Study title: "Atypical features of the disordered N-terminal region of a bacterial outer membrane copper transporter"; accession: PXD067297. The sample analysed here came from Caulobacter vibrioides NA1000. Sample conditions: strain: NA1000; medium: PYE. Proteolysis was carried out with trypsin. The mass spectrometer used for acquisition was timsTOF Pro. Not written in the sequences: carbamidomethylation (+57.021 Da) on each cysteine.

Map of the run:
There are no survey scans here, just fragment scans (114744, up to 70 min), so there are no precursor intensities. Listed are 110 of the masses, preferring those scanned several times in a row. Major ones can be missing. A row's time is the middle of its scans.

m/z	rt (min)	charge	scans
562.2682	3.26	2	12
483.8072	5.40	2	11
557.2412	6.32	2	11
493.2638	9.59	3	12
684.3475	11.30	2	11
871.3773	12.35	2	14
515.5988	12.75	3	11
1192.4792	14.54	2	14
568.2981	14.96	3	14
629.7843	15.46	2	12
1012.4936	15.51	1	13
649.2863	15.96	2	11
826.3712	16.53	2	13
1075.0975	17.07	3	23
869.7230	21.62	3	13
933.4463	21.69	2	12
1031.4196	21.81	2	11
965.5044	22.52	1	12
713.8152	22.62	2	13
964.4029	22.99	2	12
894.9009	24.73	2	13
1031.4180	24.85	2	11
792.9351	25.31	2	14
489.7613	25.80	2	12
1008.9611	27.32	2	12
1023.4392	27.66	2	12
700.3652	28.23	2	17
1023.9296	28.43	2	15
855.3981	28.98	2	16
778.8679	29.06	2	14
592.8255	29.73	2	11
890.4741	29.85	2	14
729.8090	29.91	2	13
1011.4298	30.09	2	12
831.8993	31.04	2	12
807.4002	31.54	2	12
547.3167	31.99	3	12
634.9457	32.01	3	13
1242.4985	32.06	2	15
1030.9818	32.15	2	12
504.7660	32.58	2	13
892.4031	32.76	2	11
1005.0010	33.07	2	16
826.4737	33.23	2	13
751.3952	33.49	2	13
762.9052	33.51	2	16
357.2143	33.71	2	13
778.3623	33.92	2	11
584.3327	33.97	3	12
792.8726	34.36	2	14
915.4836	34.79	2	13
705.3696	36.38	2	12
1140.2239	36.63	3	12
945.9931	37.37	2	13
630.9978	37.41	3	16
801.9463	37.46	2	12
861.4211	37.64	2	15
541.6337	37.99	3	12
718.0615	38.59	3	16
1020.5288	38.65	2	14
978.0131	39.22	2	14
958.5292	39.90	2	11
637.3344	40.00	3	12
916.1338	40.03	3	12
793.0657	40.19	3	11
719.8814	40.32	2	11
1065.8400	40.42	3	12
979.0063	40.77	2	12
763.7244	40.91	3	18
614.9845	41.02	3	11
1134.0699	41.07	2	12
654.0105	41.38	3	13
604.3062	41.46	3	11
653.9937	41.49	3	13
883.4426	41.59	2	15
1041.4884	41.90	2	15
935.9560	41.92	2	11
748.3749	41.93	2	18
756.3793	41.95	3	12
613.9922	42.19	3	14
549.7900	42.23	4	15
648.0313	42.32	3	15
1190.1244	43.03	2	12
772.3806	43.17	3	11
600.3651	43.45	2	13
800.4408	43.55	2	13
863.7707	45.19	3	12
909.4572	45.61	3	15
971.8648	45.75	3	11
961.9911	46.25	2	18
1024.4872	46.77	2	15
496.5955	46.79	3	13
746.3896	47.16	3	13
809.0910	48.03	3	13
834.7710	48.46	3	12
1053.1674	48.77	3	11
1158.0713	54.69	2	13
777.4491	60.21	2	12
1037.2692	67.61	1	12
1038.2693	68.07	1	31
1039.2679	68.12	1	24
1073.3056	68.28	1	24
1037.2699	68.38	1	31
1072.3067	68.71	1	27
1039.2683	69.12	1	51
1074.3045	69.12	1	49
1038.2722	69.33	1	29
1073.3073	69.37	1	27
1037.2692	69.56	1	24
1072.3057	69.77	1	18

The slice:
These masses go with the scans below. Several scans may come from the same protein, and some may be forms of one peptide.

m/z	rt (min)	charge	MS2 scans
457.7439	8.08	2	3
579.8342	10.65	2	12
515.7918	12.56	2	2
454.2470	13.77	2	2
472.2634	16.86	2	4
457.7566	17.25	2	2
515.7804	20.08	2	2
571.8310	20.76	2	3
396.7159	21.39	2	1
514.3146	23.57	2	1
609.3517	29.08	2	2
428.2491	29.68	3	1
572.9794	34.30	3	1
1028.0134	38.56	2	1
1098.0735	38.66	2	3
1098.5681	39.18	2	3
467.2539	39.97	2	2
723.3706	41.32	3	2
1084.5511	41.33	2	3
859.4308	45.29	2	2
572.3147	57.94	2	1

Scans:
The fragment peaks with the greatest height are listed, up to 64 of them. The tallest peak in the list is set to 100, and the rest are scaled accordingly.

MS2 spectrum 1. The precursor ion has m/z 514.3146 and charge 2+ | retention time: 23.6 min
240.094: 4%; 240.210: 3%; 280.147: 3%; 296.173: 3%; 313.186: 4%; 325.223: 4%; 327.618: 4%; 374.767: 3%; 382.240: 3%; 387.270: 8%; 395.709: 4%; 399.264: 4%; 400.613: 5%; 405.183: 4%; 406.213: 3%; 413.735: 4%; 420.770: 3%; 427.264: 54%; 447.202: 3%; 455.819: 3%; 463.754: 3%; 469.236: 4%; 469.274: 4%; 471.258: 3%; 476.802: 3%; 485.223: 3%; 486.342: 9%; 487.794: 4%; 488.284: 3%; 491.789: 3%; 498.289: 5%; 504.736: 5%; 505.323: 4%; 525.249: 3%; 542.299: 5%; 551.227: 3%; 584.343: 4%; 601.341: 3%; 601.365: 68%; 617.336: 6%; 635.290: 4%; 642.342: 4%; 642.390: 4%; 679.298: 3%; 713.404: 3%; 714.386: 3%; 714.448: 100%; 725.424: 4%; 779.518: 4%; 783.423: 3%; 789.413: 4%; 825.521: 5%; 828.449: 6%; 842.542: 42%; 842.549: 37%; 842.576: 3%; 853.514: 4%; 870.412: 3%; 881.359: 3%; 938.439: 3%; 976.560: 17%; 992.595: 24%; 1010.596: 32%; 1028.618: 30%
What each peak is: 296.173 = b3-H2O | 387.270 = y3 | 427.264 = b4 | 476.802 = y8-H2O++ | 486.342 = y4 | 542.299 = b5 | 584.343 = y5-NH3 | 601.365 = y5 | 714.448 = y6 | 825.521 = y7-NH3 | 842.549 = y7 | 853.514 = b8
Peptide candidates:
1. GQKIDVVLR [0.99]
From: Adenylate kinase (adk, B8H4F5)

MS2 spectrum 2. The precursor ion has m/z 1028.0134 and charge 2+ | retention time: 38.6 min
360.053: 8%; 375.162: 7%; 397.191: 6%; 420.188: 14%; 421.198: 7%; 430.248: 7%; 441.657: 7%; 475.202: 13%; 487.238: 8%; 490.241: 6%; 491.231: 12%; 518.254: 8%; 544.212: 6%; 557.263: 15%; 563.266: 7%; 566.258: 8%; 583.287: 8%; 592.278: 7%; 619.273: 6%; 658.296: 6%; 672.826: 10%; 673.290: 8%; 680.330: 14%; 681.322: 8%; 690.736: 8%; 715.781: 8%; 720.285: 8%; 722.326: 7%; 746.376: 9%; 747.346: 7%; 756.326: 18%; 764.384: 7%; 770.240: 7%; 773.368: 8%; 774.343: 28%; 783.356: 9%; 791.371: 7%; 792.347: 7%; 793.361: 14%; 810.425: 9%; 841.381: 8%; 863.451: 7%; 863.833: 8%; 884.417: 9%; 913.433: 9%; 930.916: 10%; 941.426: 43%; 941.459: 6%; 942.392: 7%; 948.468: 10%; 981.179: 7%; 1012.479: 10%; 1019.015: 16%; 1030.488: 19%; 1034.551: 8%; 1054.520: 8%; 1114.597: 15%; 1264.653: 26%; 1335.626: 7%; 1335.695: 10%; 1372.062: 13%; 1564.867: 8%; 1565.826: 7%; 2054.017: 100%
What each peak is: 420.188 = b4 | 491.231 = b5 | 518.254 = y5 | 619.273 = b6 | 681.322 = y6 | 773.368 = b8-H2O | 774.343 = b8-NH3 | 791.371 = b8 | 941.426 = y8 | 948.468 = y17-NH3++ | 1019.015 = precursor-H2O++ | 1054.520 = y9 | 1114.597 = b11 | 1264.653 = y11 | 1335.695 = y12
Peptide candidates:
1. AAYNAQTAPLLPYYEGQGK [0.99]
From: Adenylate kinase (adk, B8H4F5)

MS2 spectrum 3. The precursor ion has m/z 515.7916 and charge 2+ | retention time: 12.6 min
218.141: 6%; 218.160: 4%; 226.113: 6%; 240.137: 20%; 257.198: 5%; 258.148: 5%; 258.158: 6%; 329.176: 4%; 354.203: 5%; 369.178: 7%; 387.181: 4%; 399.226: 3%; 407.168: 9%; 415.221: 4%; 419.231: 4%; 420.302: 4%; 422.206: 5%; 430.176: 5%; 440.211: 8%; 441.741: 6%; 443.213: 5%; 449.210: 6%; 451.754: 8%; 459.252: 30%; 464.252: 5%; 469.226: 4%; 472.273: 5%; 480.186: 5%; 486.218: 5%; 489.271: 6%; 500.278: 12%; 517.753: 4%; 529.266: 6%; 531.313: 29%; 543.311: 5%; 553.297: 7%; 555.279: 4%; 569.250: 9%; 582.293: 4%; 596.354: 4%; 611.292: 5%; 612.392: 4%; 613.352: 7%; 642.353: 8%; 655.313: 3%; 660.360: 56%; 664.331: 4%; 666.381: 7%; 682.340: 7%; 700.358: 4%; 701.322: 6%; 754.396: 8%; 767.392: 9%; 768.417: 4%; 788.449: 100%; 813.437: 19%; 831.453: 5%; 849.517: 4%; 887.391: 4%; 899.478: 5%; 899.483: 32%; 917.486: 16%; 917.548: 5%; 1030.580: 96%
What each peak is: 329.176 = y3-H2O | 354.203 = b3-NH3 | 443.213 = int. ELAE | 459.252 = y8++ | 500.278 = b4 | 531.313 = y5 | 613.352 = b5 | 642.353 = y6-H2O | 660.360 = y6 | 666.381 = b6-H2O | 788.449 = y7 | 813.437 = b7 | 899.483 = y8-H2O | 917.486 = y8 | 1030.580 = precursor
Peptide candidates:
1. LEKELAEAK [0.99]
From: Alanine--tRNA ligase (alaS, Q9A5C1)

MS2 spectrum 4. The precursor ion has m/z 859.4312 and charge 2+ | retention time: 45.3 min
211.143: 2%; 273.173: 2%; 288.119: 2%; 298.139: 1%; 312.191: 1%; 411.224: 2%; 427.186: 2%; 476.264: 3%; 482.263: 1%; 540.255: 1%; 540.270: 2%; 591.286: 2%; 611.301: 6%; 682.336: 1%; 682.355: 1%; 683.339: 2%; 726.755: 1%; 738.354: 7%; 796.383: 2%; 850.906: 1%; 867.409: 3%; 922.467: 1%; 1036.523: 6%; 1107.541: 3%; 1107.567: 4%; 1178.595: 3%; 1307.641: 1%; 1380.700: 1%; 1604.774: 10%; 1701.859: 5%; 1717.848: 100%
What each peak is: 211.143 = b2 | 298.139 = int. PEA | 312.191 = a3 | 411.224 = b4 | 476.264 = y4 | 540.270 = b5 | 591.286 = y5 | 611.301 = b6 | 682.336 = b7 | 738.354 = y6 | 796.383 = b9 | 850.906 = precursor-NH3++ | 867.409 = b10 | 922.467 = y8 | 1036.523 = y10 | 1107.567 = y11 | 1178.595 = y12 | 1307.641 = y13 | 1604.774 = y16 | 1717.848 = precursor
Peptide candidates:
1. LPEAEAAGGAIFDGFPR [0.99]
From: Adenylate kinase (adk, B8H4F5)

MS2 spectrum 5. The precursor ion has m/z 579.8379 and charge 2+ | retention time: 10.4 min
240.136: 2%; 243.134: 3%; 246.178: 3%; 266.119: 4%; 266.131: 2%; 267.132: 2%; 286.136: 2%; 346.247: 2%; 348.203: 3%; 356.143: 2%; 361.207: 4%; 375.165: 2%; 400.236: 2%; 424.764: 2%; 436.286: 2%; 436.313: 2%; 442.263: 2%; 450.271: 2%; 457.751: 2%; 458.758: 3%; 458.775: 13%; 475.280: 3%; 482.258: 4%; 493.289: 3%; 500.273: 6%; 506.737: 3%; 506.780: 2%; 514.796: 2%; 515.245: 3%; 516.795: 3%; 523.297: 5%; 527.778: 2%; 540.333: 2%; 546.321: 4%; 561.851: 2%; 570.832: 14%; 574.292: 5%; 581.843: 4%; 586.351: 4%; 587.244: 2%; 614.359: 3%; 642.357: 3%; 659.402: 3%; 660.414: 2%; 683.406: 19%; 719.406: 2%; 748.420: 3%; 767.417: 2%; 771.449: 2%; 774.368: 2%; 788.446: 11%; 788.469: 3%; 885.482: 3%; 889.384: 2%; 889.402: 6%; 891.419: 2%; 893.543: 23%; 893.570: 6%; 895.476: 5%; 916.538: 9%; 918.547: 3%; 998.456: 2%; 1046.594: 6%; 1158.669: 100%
Compared with scan 3, the neutral mass is about 128.09 Da heavier. The peaks in common include that scan's b4. Moved by the same mass, divided by the ion's charge: that scan's y5 to 659.402 (y6 here), y6 to 788.446 (y7 here), y7 to 916.538 (y8 here), y8++ to 523.297 (y9++ here).
What each peak is: 243.134 = b2 | 346.247 = y3 | 442.263 = int. KELA | 450.271 = y8-NH3++ | 458.775 = y8++ | 475.280 = y4 | 482.258 = b4-H2O | 500.273 = b4 | 506.780 = b9++ | 523.297 = y9++ | 546.321 = y5 | 570.832 = precursor-H2O++ | 659.402 = y6 | 788.446 = y7 | 916.538 = y8 | 1158.669 = precursor
Peptide candidates:
1. LEKELAEAKK [0.99]
From: Alanine--tRNA ligase (alaS, Q9A5C1)

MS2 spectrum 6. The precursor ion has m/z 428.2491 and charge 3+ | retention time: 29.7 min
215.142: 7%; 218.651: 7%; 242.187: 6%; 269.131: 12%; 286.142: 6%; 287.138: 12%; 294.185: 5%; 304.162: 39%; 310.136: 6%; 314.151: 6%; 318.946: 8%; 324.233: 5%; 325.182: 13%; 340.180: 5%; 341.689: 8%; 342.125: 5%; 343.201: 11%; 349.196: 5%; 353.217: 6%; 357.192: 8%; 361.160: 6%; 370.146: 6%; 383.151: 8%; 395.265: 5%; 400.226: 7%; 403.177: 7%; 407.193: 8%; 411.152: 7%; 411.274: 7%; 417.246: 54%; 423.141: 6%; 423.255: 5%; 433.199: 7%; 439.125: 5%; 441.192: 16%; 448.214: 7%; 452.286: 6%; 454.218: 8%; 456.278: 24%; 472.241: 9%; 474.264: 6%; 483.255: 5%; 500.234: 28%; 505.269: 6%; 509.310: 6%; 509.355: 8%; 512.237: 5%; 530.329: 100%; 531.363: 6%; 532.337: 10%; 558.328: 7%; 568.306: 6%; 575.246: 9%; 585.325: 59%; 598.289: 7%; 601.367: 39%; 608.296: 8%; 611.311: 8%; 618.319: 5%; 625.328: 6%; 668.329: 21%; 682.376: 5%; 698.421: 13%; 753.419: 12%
What each peak is: 242.187 = b2 | 287.138 = y2-NH3 | 304.162 = y2 | 341.689 = b6++ | 343.201 = int. KVD | 395.265 = int. PALI | 417.246 = y3 | 456.278 = b4 | 472.241 = int. KVDE | 530.329 = y4 | 585.325 = b5 | 601.367 = y5 | 682.376 = b6 | 698.421 = y6 | 753.419 = b7
Peptide candidates:
1. LKVDEPALIER [0.99]
From: Adenylate kinase (adk, B8H4F5)

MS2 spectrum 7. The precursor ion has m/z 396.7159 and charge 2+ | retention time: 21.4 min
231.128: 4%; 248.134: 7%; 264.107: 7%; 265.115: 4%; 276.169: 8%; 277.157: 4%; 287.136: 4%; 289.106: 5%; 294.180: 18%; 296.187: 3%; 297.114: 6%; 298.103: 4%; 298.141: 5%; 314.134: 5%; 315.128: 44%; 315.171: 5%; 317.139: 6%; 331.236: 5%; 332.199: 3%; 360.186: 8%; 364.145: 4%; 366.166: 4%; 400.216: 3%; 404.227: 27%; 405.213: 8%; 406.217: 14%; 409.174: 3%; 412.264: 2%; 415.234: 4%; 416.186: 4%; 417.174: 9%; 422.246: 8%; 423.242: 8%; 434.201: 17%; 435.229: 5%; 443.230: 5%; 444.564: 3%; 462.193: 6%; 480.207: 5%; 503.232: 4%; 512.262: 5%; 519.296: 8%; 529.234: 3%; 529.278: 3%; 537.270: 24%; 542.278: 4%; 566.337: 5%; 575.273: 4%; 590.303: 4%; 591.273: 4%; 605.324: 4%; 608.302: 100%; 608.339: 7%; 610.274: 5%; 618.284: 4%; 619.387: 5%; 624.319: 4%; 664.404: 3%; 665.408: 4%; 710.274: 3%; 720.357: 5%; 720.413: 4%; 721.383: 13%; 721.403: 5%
What each peak is: 276.169 = y2-H2O | 277.157 = y2-NH3 | 294.180 = y2 | 315.128 = int. ADQ | 404.227 = y3-H2O | 405.213 = y3-NH3 | 422.246 = y3 | 462.193 = int. ADQF | 537.270 = y4 | 590.303 = y5-H2O | 591.273 = y5-NH3 | 608.302 = y5 | 721.383 = y6
Peptide candidates:
1. ALADQFK [0.99]
From: Alanine--tRNA ligase (alaS, Q9A5C1)

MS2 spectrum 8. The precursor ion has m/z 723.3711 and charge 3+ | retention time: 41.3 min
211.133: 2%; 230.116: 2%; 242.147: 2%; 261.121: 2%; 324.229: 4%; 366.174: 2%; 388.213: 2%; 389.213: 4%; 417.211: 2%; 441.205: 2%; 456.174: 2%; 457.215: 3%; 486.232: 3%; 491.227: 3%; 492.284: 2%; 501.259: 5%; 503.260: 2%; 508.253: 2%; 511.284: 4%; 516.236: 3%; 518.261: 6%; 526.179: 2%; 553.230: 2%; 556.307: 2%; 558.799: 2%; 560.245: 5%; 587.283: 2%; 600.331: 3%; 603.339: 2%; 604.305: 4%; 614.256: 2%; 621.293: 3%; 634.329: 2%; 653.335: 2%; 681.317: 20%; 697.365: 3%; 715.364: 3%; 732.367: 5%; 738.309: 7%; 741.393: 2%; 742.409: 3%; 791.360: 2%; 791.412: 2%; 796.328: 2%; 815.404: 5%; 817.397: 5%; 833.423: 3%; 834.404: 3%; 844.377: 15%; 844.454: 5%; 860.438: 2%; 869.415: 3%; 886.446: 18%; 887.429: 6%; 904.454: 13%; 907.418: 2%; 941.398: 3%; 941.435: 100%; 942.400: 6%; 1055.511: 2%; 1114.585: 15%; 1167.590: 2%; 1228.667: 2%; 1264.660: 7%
Compared with scan 2, the neutral mass is about 113.08 Da heavier. Recurring here: scan 2's y5, y6, y8 and y11. Shifted by that mass: scan 2's b5 to 604.305 (b6 here), b6 to 732.367 (b7 here), b8 to 904.454 (b9 here), y9 to 1167.590 (y10 here).
What each peak is: 261.121 = int. PY | 324.229 = int. PLL | 389.213 = y4 | 456.174 = int. YYE | 516.236 = b5-NH3 | 518.261 = y5 | 553.230 = int. PYYE | 587.283 = b6-NH3 | 604.305 = b6 | 681.317 = y6 | 732.367 = b7 | 738.309 = int. PYYEGQ | 815.404 = b8-H2O | 833.423 = b8 | 844.377 = y7 | 886.446 = b9-H2O | 887.429 = b9-NH3 | 904.454 = b9 | 941.435 = y8 | 1114.585 = b11 | 1167.590 = y10 | 1264.660 = y11
Peptide candidates:
1. LAAYNAQTAPLLPYYEGQGK [0.99]
From: Adenylate kinase (adk, B8H4F5)

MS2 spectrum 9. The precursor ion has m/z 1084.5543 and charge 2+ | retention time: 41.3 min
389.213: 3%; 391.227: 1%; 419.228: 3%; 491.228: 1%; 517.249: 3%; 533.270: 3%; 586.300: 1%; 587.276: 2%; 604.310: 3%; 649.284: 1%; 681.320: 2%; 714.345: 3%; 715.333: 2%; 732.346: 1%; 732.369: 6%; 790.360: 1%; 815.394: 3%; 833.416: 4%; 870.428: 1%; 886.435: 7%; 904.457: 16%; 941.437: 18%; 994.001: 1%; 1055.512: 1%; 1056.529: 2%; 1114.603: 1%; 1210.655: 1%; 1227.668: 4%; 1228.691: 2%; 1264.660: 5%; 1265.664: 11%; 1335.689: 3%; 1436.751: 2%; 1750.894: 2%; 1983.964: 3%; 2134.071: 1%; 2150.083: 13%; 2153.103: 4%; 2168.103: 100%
The same neutral mass as scan 8, in a different charge state and at about the same time. Shared peaks include scan 8's b7, b8, b9, b11, y4, y6, y8 and y11.
What each peak is: 389.213 = y4 | 419.228 = b4 | 533.270 = b5 | 586.300 = b6-H2O | 587.276 = b6-NH3 | 604.310 = b6 | 681.320 = y6 | 714.345 = b7-H2O | 715.333 = b7-NH3 | 732.369 = b7 | 815.394 = b8-H2O | 833.416 = b8 | 886.435 = b9-H2O | 904.457 = b9 | 941.437 = y8 | 1114.603 = b11 | 1210.655 = b12-NH3 | 1227.668 = b12 | 1264.660 = y11 | 1335.689 = y12 | 1436.751 = y13 | 1983.964 = y18 | 2168.103 = precursor
Peptide candidates:
1. LAAYNAQTAPLLPYYEGQGK [0.99]
From: Adenylate kinase (adk, B8H4F5)

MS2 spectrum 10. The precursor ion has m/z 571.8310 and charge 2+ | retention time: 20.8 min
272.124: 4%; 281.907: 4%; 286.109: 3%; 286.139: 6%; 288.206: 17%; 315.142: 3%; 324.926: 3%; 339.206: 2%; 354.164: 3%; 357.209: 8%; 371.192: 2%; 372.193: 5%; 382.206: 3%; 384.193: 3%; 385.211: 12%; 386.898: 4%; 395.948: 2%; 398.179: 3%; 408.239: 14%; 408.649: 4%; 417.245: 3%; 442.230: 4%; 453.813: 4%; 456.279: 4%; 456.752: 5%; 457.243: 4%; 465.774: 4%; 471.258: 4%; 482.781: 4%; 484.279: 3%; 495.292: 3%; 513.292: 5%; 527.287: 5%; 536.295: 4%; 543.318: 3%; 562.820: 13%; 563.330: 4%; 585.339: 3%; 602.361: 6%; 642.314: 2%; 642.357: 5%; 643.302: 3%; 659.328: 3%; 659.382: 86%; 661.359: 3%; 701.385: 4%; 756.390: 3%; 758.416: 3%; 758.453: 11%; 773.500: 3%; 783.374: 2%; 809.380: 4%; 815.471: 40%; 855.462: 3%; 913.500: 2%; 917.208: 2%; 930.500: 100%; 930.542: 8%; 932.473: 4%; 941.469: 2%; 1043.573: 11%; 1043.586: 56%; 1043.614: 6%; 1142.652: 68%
What each peak is: 272.124 = int. DGV | 286.139 = int. LDG | 288.206 = y2 | 385.211 = b4 | 408.239 = y8++ | 417.245 = y3 | 456.279 = a5 | 456.752 = y9-H2O++ | 457.243 = y9-NH3++ | 484.279 = b5 | 513.292 = y10-H2O++ | 562.820 = precursor-H2O++ | 585.339 = y5-NH3 | 602.361 = y5 | 642.357 = y6-NH3 | 659.382 = y6 | 758.453 = y7 | 815.471 = y8 | 855.462 = b9 | 930.500 = y9 | 1043.586 = y10 | 1142.652 = precursor
Peptide candidates:
1. VLDGVGGKELR [0.99]
From: Alanine--tRNA ligase (alaS, Q9A5C1)

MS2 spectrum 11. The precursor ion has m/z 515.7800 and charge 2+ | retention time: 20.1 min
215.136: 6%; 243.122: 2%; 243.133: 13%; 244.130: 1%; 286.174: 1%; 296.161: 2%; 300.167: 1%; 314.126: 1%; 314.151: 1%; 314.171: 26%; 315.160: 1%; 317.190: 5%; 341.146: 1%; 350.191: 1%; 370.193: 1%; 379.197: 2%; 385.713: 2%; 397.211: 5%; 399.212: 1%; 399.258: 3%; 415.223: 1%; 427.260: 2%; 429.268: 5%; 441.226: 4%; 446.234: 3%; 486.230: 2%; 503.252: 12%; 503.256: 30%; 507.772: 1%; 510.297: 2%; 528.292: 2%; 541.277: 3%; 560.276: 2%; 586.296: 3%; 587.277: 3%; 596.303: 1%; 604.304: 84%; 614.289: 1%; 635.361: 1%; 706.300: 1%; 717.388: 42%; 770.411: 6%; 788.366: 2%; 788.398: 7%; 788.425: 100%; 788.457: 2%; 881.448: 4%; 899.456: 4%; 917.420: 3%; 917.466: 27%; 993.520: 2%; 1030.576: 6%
What each peak is: 215.136 = a2 | 243.133 = b2 | 286.174 = a3 | 296.161 = b3-H2O | 300.167 = y3-NH3 | 314.171 = b3 | 317.190 = y3 | 350.191 = y7-H2O++ | 385.713 = y8-H2O++ | 446.234 = y4 | 486.230 = y5-NH3 | 503.256 = y5 | 510.297 = b5-H2O | 586.296 = y6-H2O | 587.277 = y6-NH3 | 604.304 = y6 | 717.388 = y7 | 770.411 = y8-H2O | 788.425 = y8 | 899.456 = y9-H2O | 917.466 = y9
Peptide candidates:
1. IEALTGEAAR [0.99]
From: Alanine--tRNA ligase (alaS, Q9A5C1)

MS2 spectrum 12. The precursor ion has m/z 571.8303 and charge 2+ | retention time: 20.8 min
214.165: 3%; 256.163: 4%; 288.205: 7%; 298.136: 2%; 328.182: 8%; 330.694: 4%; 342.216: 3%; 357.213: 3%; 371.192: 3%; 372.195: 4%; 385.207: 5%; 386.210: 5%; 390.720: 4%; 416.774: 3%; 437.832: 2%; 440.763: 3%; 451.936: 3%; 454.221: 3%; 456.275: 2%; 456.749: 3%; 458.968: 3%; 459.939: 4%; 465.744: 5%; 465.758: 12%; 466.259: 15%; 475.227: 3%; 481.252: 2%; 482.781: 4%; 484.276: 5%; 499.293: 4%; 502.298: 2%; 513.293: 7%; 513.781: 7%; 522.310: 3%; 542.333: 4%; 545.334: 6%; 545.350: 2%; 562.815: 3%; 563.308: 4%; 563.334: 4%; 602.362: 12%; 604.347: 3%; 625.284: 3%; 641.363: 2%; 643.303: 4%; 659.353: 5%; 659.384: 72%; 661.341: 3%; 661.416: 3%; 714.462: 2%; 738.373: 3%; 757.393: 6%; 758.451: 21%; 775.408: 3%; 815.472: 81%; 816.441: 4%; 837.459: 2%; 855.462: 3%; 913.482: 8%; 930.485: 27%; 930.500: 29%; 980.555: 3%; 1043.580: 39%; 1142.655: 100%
Same precursor as scan 10 and at about the same time. The peaks in common include scan 10's b9, y2, y5, y6, y7, y8, y9 and y10.
What each peak is: 288.205 = y2 | 328.182 = b3 | 342.216 = int. VGGK | 357.213 = a4 | 385.207 = b4 | 456.749 = y9-H2O++ | 465.758 = y9++ | 466.259 = b5-H2O | 484.276 = b5 | 513.293 = y10-H2O++ | 513.781 = y10-NH3++ | 545.334 = y4 | 562.815 = precursor-H2O++ | 563.308 = precursor-NH3++ | 602.362 = y5 | 641.363 = y6-H2O | 659.384 = y6 | 758.451 = y7 | 815.472 = y8 | 837.459 = b9-H2O | 855.462 = b9 | 913.482 = y9-NH3 | 930.500 = y9 | 1043.580 = y10 | 1142.655 = precursor
Peptide candidates:
1. VLDGVGGKELR [0.99]
From: Alanine--tRNA ligase (alaS, Q9A5C1)

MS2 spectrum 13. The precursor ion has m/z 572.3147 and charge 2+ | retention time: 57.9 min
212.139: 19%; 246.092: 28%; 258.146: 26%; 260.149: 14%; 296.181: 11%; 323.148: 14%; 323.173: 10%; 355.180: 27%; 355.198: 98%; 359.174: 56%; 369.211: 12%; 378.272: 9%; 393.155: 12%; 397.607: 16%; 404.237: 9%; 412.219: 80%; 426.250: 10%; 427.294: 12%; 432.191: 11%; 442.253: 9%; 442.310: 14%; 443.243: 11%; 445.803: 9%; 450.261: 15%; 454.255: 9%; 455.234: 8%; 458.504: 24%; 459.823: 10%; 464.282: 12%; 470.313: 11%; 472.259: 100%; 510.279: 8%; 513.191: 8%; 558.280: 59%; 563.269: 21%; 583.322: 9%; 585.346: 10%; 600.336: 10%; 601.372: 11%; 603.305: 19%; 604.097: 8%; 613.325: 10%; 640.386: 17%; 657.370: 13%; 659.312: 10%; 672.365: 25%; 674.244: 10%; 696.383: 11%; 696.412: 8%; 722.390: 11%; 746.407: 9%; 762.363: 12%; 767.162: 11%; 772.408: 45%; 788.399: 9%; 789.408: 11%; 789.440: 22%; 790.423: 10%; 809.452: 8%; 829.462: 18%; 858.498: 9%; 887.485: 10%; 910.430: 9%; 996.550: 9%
What each peak is: 246.092 = b2 | 258.146 = y3 | 323.173 = int. GPPA | 355.198 = y4 | 359.174 = b3 | 412.219 = y5 | 454.255 = b4-H2O | 455.234 = b4-NH3 | 472.259 = b4 | 585.346 = b5 | 672.365 = y7 | 772.408 = b7-NH3 | 789.440 = b7
Peptide candidates:
1. MNLILFGPPAA [0.99]
From: Adenylate kinase (adk, B8H4F5)

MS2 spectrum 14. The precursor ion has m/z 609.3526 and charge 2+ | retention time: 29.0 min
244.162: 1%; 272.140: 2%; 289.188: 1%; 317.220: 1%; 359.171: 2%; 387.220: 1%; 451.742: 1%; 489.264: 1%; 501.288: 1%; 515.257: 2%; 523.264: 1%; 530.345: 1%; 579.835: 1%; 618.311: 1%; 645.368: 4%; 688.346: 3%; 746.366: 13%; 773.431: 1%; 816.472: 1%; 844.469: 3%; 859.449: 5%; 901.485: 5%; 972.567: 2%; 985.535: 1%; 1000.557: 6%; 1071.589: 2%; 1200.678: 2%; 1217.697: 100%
What each peak is: 317.220 = y3 | 387.220 = b6++ | 530.345 = b4 | 645.368 = b5 | 773.431 = b6 | 816.472 = a7 | 844.469 = b7 | 901.485 = b8 | 972.567 = a9 | 1000.557 = b9 | 1071.589 = b10 | 1217.697 = precursor
Peptide candidates:
1. RFLLDQAGVAK [0.90]
From: Alanine--tRNA ligase (alaS, Q9A5C1)
Another precursor seems to contribute: TAWLGAEAEAAK/2 at m/z 609.31, with 289.188 = y3 | 359.171 = b3 | 489.264 = y5 | 618.311 = y6 | 746.366 = y8 | 859.449 = y9

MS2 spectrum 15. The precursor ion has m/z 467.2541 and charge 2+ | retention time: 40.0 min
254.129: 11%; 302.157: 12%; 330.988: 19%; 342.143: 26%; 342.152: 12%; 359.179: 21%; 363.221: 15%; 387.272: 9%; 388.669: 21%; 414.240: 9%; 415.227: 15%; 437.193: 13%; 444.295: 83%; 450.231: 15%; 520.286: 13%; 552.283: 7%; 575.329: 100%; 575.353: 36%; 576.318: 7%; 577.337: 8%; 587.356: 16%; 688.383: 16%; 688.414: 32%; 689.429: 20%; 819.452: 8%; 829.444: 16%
What each peak is: 342.152 = b3-NH3 | 359.179 = b3 | 387.272 = y3 | 444.295 = y4 | 575.329 = y5 | 688.414 = y6 | 819.452 = y7
Peptide candidates:
1. NMLMGLVR [0.99]
From: 4-hydroxy-tetrahydrodipicolinate reductase (dapB, Q9A2L1)

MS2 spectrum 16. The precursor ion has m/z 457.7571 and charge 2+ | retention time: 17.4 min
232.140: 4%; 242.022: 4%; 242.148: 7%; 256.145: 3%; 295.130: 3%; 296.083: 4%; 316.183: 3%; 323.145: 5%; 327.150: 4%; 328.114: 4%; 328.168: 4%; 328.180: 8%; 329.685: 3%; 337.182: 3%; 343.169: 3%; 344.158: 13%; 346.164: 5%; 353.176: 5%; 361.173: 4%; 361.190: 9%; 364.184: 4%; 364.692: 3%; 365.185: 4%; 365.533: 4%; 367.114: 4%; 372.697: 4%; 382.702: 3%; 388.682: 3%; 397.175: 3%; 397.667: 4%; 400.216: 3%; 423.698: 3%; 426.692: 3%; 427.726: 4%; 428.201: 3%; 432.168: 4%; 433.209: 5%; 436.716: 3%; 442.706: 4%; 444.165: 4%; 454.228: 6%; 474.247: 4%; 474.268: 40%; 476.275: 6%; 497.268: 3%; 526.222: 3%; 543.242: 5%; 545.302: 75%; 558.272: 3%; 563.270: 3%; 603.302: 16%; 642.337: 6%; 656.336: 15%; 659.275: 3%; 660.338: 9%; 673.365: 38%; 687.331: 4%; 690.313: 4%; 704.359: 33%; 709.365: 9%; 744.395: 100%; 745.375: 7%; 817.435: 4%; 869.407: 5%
What each peak is: 232.140 = y2 | 242.148 = b3 | 328.180 = y6-H2O++ | 337.182 = y6++ | 343.169 = y3-H2O | 344.158 = y3-NH3 | 353.176 = b4-NH3 | 361.190 = y3 | 364.184 = y7-NH3++ | 372.697 = y7++ | 474.268 = y4 | 545.302 = y5 | 656.336 = y6-NH3 | 673.365 = y6 | 744.395 = y7
Peptide candidates:
1. AVAQALEGR [0.99]
From: 4-hydroxy-tetrahydrodipicolinate reductase (dapB, Q9A2L1)

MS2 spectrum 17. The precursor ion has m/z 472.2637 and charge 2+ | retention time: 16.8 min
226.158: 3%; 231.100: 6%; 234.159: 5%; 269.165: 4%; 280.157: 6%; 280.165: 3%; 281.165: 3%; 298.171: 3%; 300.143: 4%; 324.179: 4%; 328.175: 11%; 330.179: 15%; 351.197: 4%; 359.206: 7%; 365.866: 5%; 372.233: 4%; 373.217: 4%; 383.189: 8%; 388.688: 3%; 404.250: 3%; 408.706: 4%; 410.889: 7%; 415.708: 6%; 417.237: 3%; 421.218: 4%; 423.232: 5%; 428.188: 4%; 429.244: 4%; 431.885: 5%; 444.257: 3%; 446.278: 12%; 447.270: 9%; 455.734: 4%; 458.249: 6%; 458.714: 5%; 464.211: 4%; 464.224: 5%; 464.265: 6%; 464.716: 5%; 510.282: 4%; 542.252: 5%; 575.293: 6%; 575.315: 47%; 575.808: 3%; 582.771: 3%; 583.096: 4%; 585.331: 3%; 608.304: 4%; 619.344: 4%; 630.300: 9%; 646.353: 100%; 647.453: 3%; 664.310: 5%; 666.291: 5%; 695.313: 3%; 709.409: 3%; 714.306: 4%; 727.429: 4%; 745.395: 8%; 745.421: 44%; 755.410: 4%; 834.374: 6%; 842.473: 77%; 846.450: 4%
What each peak is: 280.165 = b3-H2O | 330.179 = y3-NH3 | 373.217 = y7++ | 429.244 = y4-NH3 | 575.315 = y5 | 646.353 = y6 | 745.421 = y7 | 842.473 = y8
Peptide candidates:
1. TPVAEVATR [0.99]
From: Alanine--tRNA ligase (alaS, Q9A5C1)

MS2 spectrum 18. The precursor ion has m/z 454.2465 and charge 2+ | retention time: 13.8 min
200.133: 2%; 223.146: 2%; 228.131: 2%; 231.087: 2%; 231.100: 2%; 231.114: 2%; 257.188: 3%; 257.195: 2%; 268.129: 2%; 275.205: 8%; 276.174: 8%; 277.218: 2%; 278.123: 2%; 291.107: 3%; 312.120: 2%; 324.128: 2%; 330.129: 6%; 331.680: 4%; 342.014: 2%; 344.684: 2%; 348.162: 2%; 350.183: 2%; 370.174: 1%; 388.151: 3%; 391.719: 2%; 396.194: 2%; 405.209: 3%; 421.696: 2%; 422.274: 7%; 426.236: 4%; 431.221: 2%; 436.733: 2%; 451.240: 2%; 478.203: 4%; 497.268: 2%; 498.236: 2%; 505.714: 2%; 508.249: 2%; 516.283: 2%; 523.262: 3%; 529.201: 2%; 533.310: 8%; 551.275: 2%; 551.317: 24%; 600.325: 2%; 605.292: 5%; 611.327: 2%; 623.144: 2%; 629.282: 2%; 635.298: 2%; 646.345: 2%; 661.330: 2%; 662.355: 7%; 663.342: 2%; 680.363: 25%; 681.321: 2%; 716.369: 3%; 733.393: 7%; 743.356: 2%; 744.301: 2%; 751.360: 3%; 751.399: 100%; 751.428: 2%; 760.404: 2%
What each peak is: 228.131 = b3 | 257.195 = y2-H2O | 275.205 = y2 | 312.120 = int. AEE-H2O | 330.129 = int. AEE | 331.680 = y5-H2O++ | 405.209 = int. EFK | 422.274 = y3 | 533.310 = y4-H2O | 551.317 = y4 | 662.355 = y5-H2O | 663.342 = y5-NH3 | 680.363 = y5 | 733.393 = y6-H2O | 751.399 = y6
Peptide candidates:
1. GVAEEFKK [0.99]
From: Alanine--tRNA ligase (alaS, Q9A5C1)

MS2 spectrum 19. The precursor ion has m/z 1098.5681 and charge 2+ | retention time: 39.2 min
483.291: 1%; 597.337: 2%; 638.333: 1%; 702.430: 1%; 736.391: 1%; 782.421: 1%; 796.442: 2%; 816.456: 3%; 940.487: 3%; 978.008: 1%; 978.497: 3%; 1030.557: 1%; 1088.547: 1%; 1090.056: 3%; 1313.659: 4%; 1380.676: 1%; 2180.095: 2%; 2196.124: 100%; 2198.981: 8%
What each peak is: 483.291 = b5 | 597.337 = b7 | 796.442 = b10 | 816.456 = y8 | 940.487 = b12 | 978.008 = y22++ | 1030.557 = y10 | 1090.056 = precursor-NH3++ | 1313.659 = y13 | 1380.676 = b16 | 2196.124 = precursor
Peptide candidates:
1. QLALGGGGAASGPEDVN(deam)GTALIAR [0.75]
2. anything else [0.25]
From: Alanine--tRNA ligase (alaS, Q9A5C1), if the peptide is right

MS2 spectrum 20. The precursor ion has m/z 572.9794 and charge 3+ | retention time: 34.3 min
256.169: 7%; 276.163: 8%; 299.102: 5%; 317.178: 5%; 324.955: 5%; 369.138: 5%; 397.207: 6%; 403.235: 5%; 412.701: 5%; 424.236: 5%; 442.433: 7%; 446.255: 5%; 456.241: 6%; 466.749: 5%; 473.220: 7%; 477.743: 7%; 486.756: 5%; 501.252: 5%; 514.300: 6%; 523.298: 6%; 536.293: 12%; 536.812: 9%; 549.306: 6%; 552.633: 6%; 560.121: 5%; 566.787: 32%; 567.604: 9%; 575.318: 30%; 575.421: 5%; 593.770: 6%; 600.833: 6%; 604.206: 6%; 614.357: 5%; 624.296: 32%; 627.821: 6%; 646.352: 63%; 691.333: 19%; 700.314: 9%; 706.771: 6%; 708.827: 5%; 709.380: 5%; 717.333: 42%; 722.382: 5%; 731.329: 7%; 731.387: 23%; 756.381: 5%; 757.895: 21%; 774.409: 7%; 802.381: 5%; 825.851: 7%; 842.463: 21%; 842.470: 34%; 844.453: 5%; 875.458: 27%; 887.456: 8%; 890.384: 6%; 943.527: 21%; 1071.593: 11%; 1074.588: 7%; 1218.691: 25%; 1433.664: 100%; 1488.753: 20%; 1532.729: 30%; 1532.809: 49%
Relative to scan 17, this peptide measures about 773.40 Da heavier. Shared peaks include scan 17's y5, y6 and y8.
What each peak is: 256.169 = b3 | 276.163 = y2 | 397.207 = int. PVAE | 486.756 = b9++ | 536.293 = b10++ | 575.318 = y5 | 600.833 = y11-H2O++ | 627.821 = b12-NH3++ | 646.352 = y6 | 722.382 = y13-H2O++ | 731.387 = y13++ | 757.895 = y14-H2O++ | 774.409 = b7 | 842.470 = y8 | 875.458 = b8 | 943.527 = y9 | 1071.593 = b10 | 1218.691 = y11 | 1532.809 = y14
Peptide candidates:
1. ALADQFKTPVAEVATR [0.99]
From: Alanine--tRNA ligase (alaS, Q9A5C1)

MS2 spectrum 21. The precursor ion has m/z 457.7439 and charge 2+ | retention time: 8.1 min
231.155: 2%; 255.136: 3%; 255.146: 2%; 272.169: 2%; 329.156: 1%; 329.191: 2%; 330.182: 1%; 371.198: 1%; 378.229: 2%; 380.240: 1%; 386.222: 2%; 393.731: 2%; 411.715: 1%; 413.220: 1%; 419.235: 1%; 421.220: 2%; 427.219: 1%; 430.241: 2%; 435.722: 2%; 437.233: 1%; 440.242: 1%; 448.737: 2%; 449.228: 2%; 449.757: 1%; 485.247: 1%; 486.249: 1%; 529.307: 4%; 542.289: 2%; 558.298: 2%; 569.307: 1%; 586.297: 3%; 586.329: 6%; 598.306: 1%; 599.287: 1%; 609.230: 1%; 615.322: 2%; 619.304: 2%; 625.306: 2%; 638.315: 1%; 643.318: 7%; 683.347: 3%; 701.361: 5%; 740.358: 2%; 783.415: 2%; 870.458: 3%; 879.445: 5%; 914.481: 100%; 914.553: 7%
What each peak is: 255.146 = y2-NH3 | 272.169 = y2 | 329.156 = b3 | 329.191 = y3 | 413.220 = y4-NH3 | 430.241 = y4 | 448.737 = precursor-H2O++ | 449.228 = precursor-NH3++ | 485.247 = b5 | 529.307 = y5 | 558.298 = a6 | 569.307 = y6-NH3 | 586.297 = b6 | 586.329 = y6 | 615.322 = a7 | 625.306 = b7-H2O | 643.318 = b7 | 683.347 = y7-H2O | 701.361 = y7 | 740.358 = b8 | 914.481 = precursor
Peptide candidates:
1. GRDGVTGPR [0.99]
From: 4-hydroxy-tetrahydrodipicolinate reductase (dapB, Q9A2L1)

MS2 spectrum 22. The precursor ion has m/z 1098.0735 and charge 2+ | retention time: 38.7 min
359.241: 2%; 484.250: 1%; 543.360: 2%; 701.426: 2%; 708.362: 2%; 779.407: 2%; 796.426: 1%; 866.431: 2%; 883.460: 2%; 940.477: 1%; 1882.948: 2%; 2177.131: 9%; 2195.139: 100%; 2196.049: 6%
What each peak is: 359.241 = y3 | 543.360 = y5 | 701.426 = y7 | 708.362 = b9-NH3 | 779.407 = b10-NH3 | 796.426 = b10 | 866.431 = b11-NH3 | 883.460 = b11 | 940.477 = b12 | 1882.948 = y21 | 2195.139 = precursor
Peptide candidates:
1. QLALGGGGAASGPEDVNGTALIAR [0.90]
From: Alanine--tRNA ligase (alaS, Q9A5C1)

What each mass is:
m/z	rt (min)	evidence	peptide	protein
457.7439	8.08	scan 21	GRDGVTGPR	dapB
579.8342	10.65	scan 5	LEKELAEAKK	alaS
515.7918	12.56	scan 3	LEKELAEAK	alaS
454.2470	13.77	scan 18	GVAEEFKK	alaS
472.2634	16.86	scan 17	TPVAEVATR	alaS
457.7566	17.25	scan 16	AVAQALEGR	dapB
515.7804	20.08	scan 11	IEALTGEAAR	alaS
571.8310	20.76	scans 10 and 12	VLDGVGGKELR	alaS
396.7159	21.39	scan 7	ALADQFK	alaS
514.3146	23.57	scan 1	GQKIDVVLR	adk
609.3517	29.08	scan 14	RFLLDQAGVAK	alaS
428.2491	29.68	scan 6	LKVDEPALIER	adk
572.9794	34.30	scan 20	ALADQFKTPVAEVATR	alaS
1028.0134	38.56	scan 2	AAYNAQTAPLLPYYEGQGK	adk
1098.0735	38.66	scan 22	QLALGGGGAASGPEDVNGTALIAR	alaS
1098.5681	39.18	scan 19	QLALGGGGAASGPEDVN(deam)GTALIAR (uncertain)	alaS, if the peptide is right
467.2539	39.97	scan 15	NMLMGLVR	dapB
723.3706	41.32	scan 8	LAAYNAQTAPLLPYYEGQGK	adk
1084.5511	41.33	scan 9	LAAYNAQTAPLLPYYEGQGK	adk
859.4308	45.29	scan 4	LPEAEAAGGAIFDGFPR	adk
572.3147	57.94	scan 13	MNLILFGPPAA	adk

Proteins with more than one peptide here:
- Scans 1, 2, 4, 6, 8, 9 and 13: 6 peptides of Adenylate kinase (adk, B8H4F5). These scans cover residues 1-11, 72-88, 104-123 and 145-164 of its 191 residues.
- Scans 3, 5, 7, 10, 11, 12, 14, 17, 18, 20 and 22: 10 peptides of Alanine--tRNA ligase (alaS, Q9A5C1). These scans cover residues 702-738 and 749-801 of its 880 residues. Scan 19 may belong here too.
- Scans 15, 16 and 21: 3 peptides of 4-hydroxy-tetrahydrodipicolinate reductase (dapB, Q9A2L1). These scans cover residues 19-27, 118-125 and 178-186 of its 257 residues.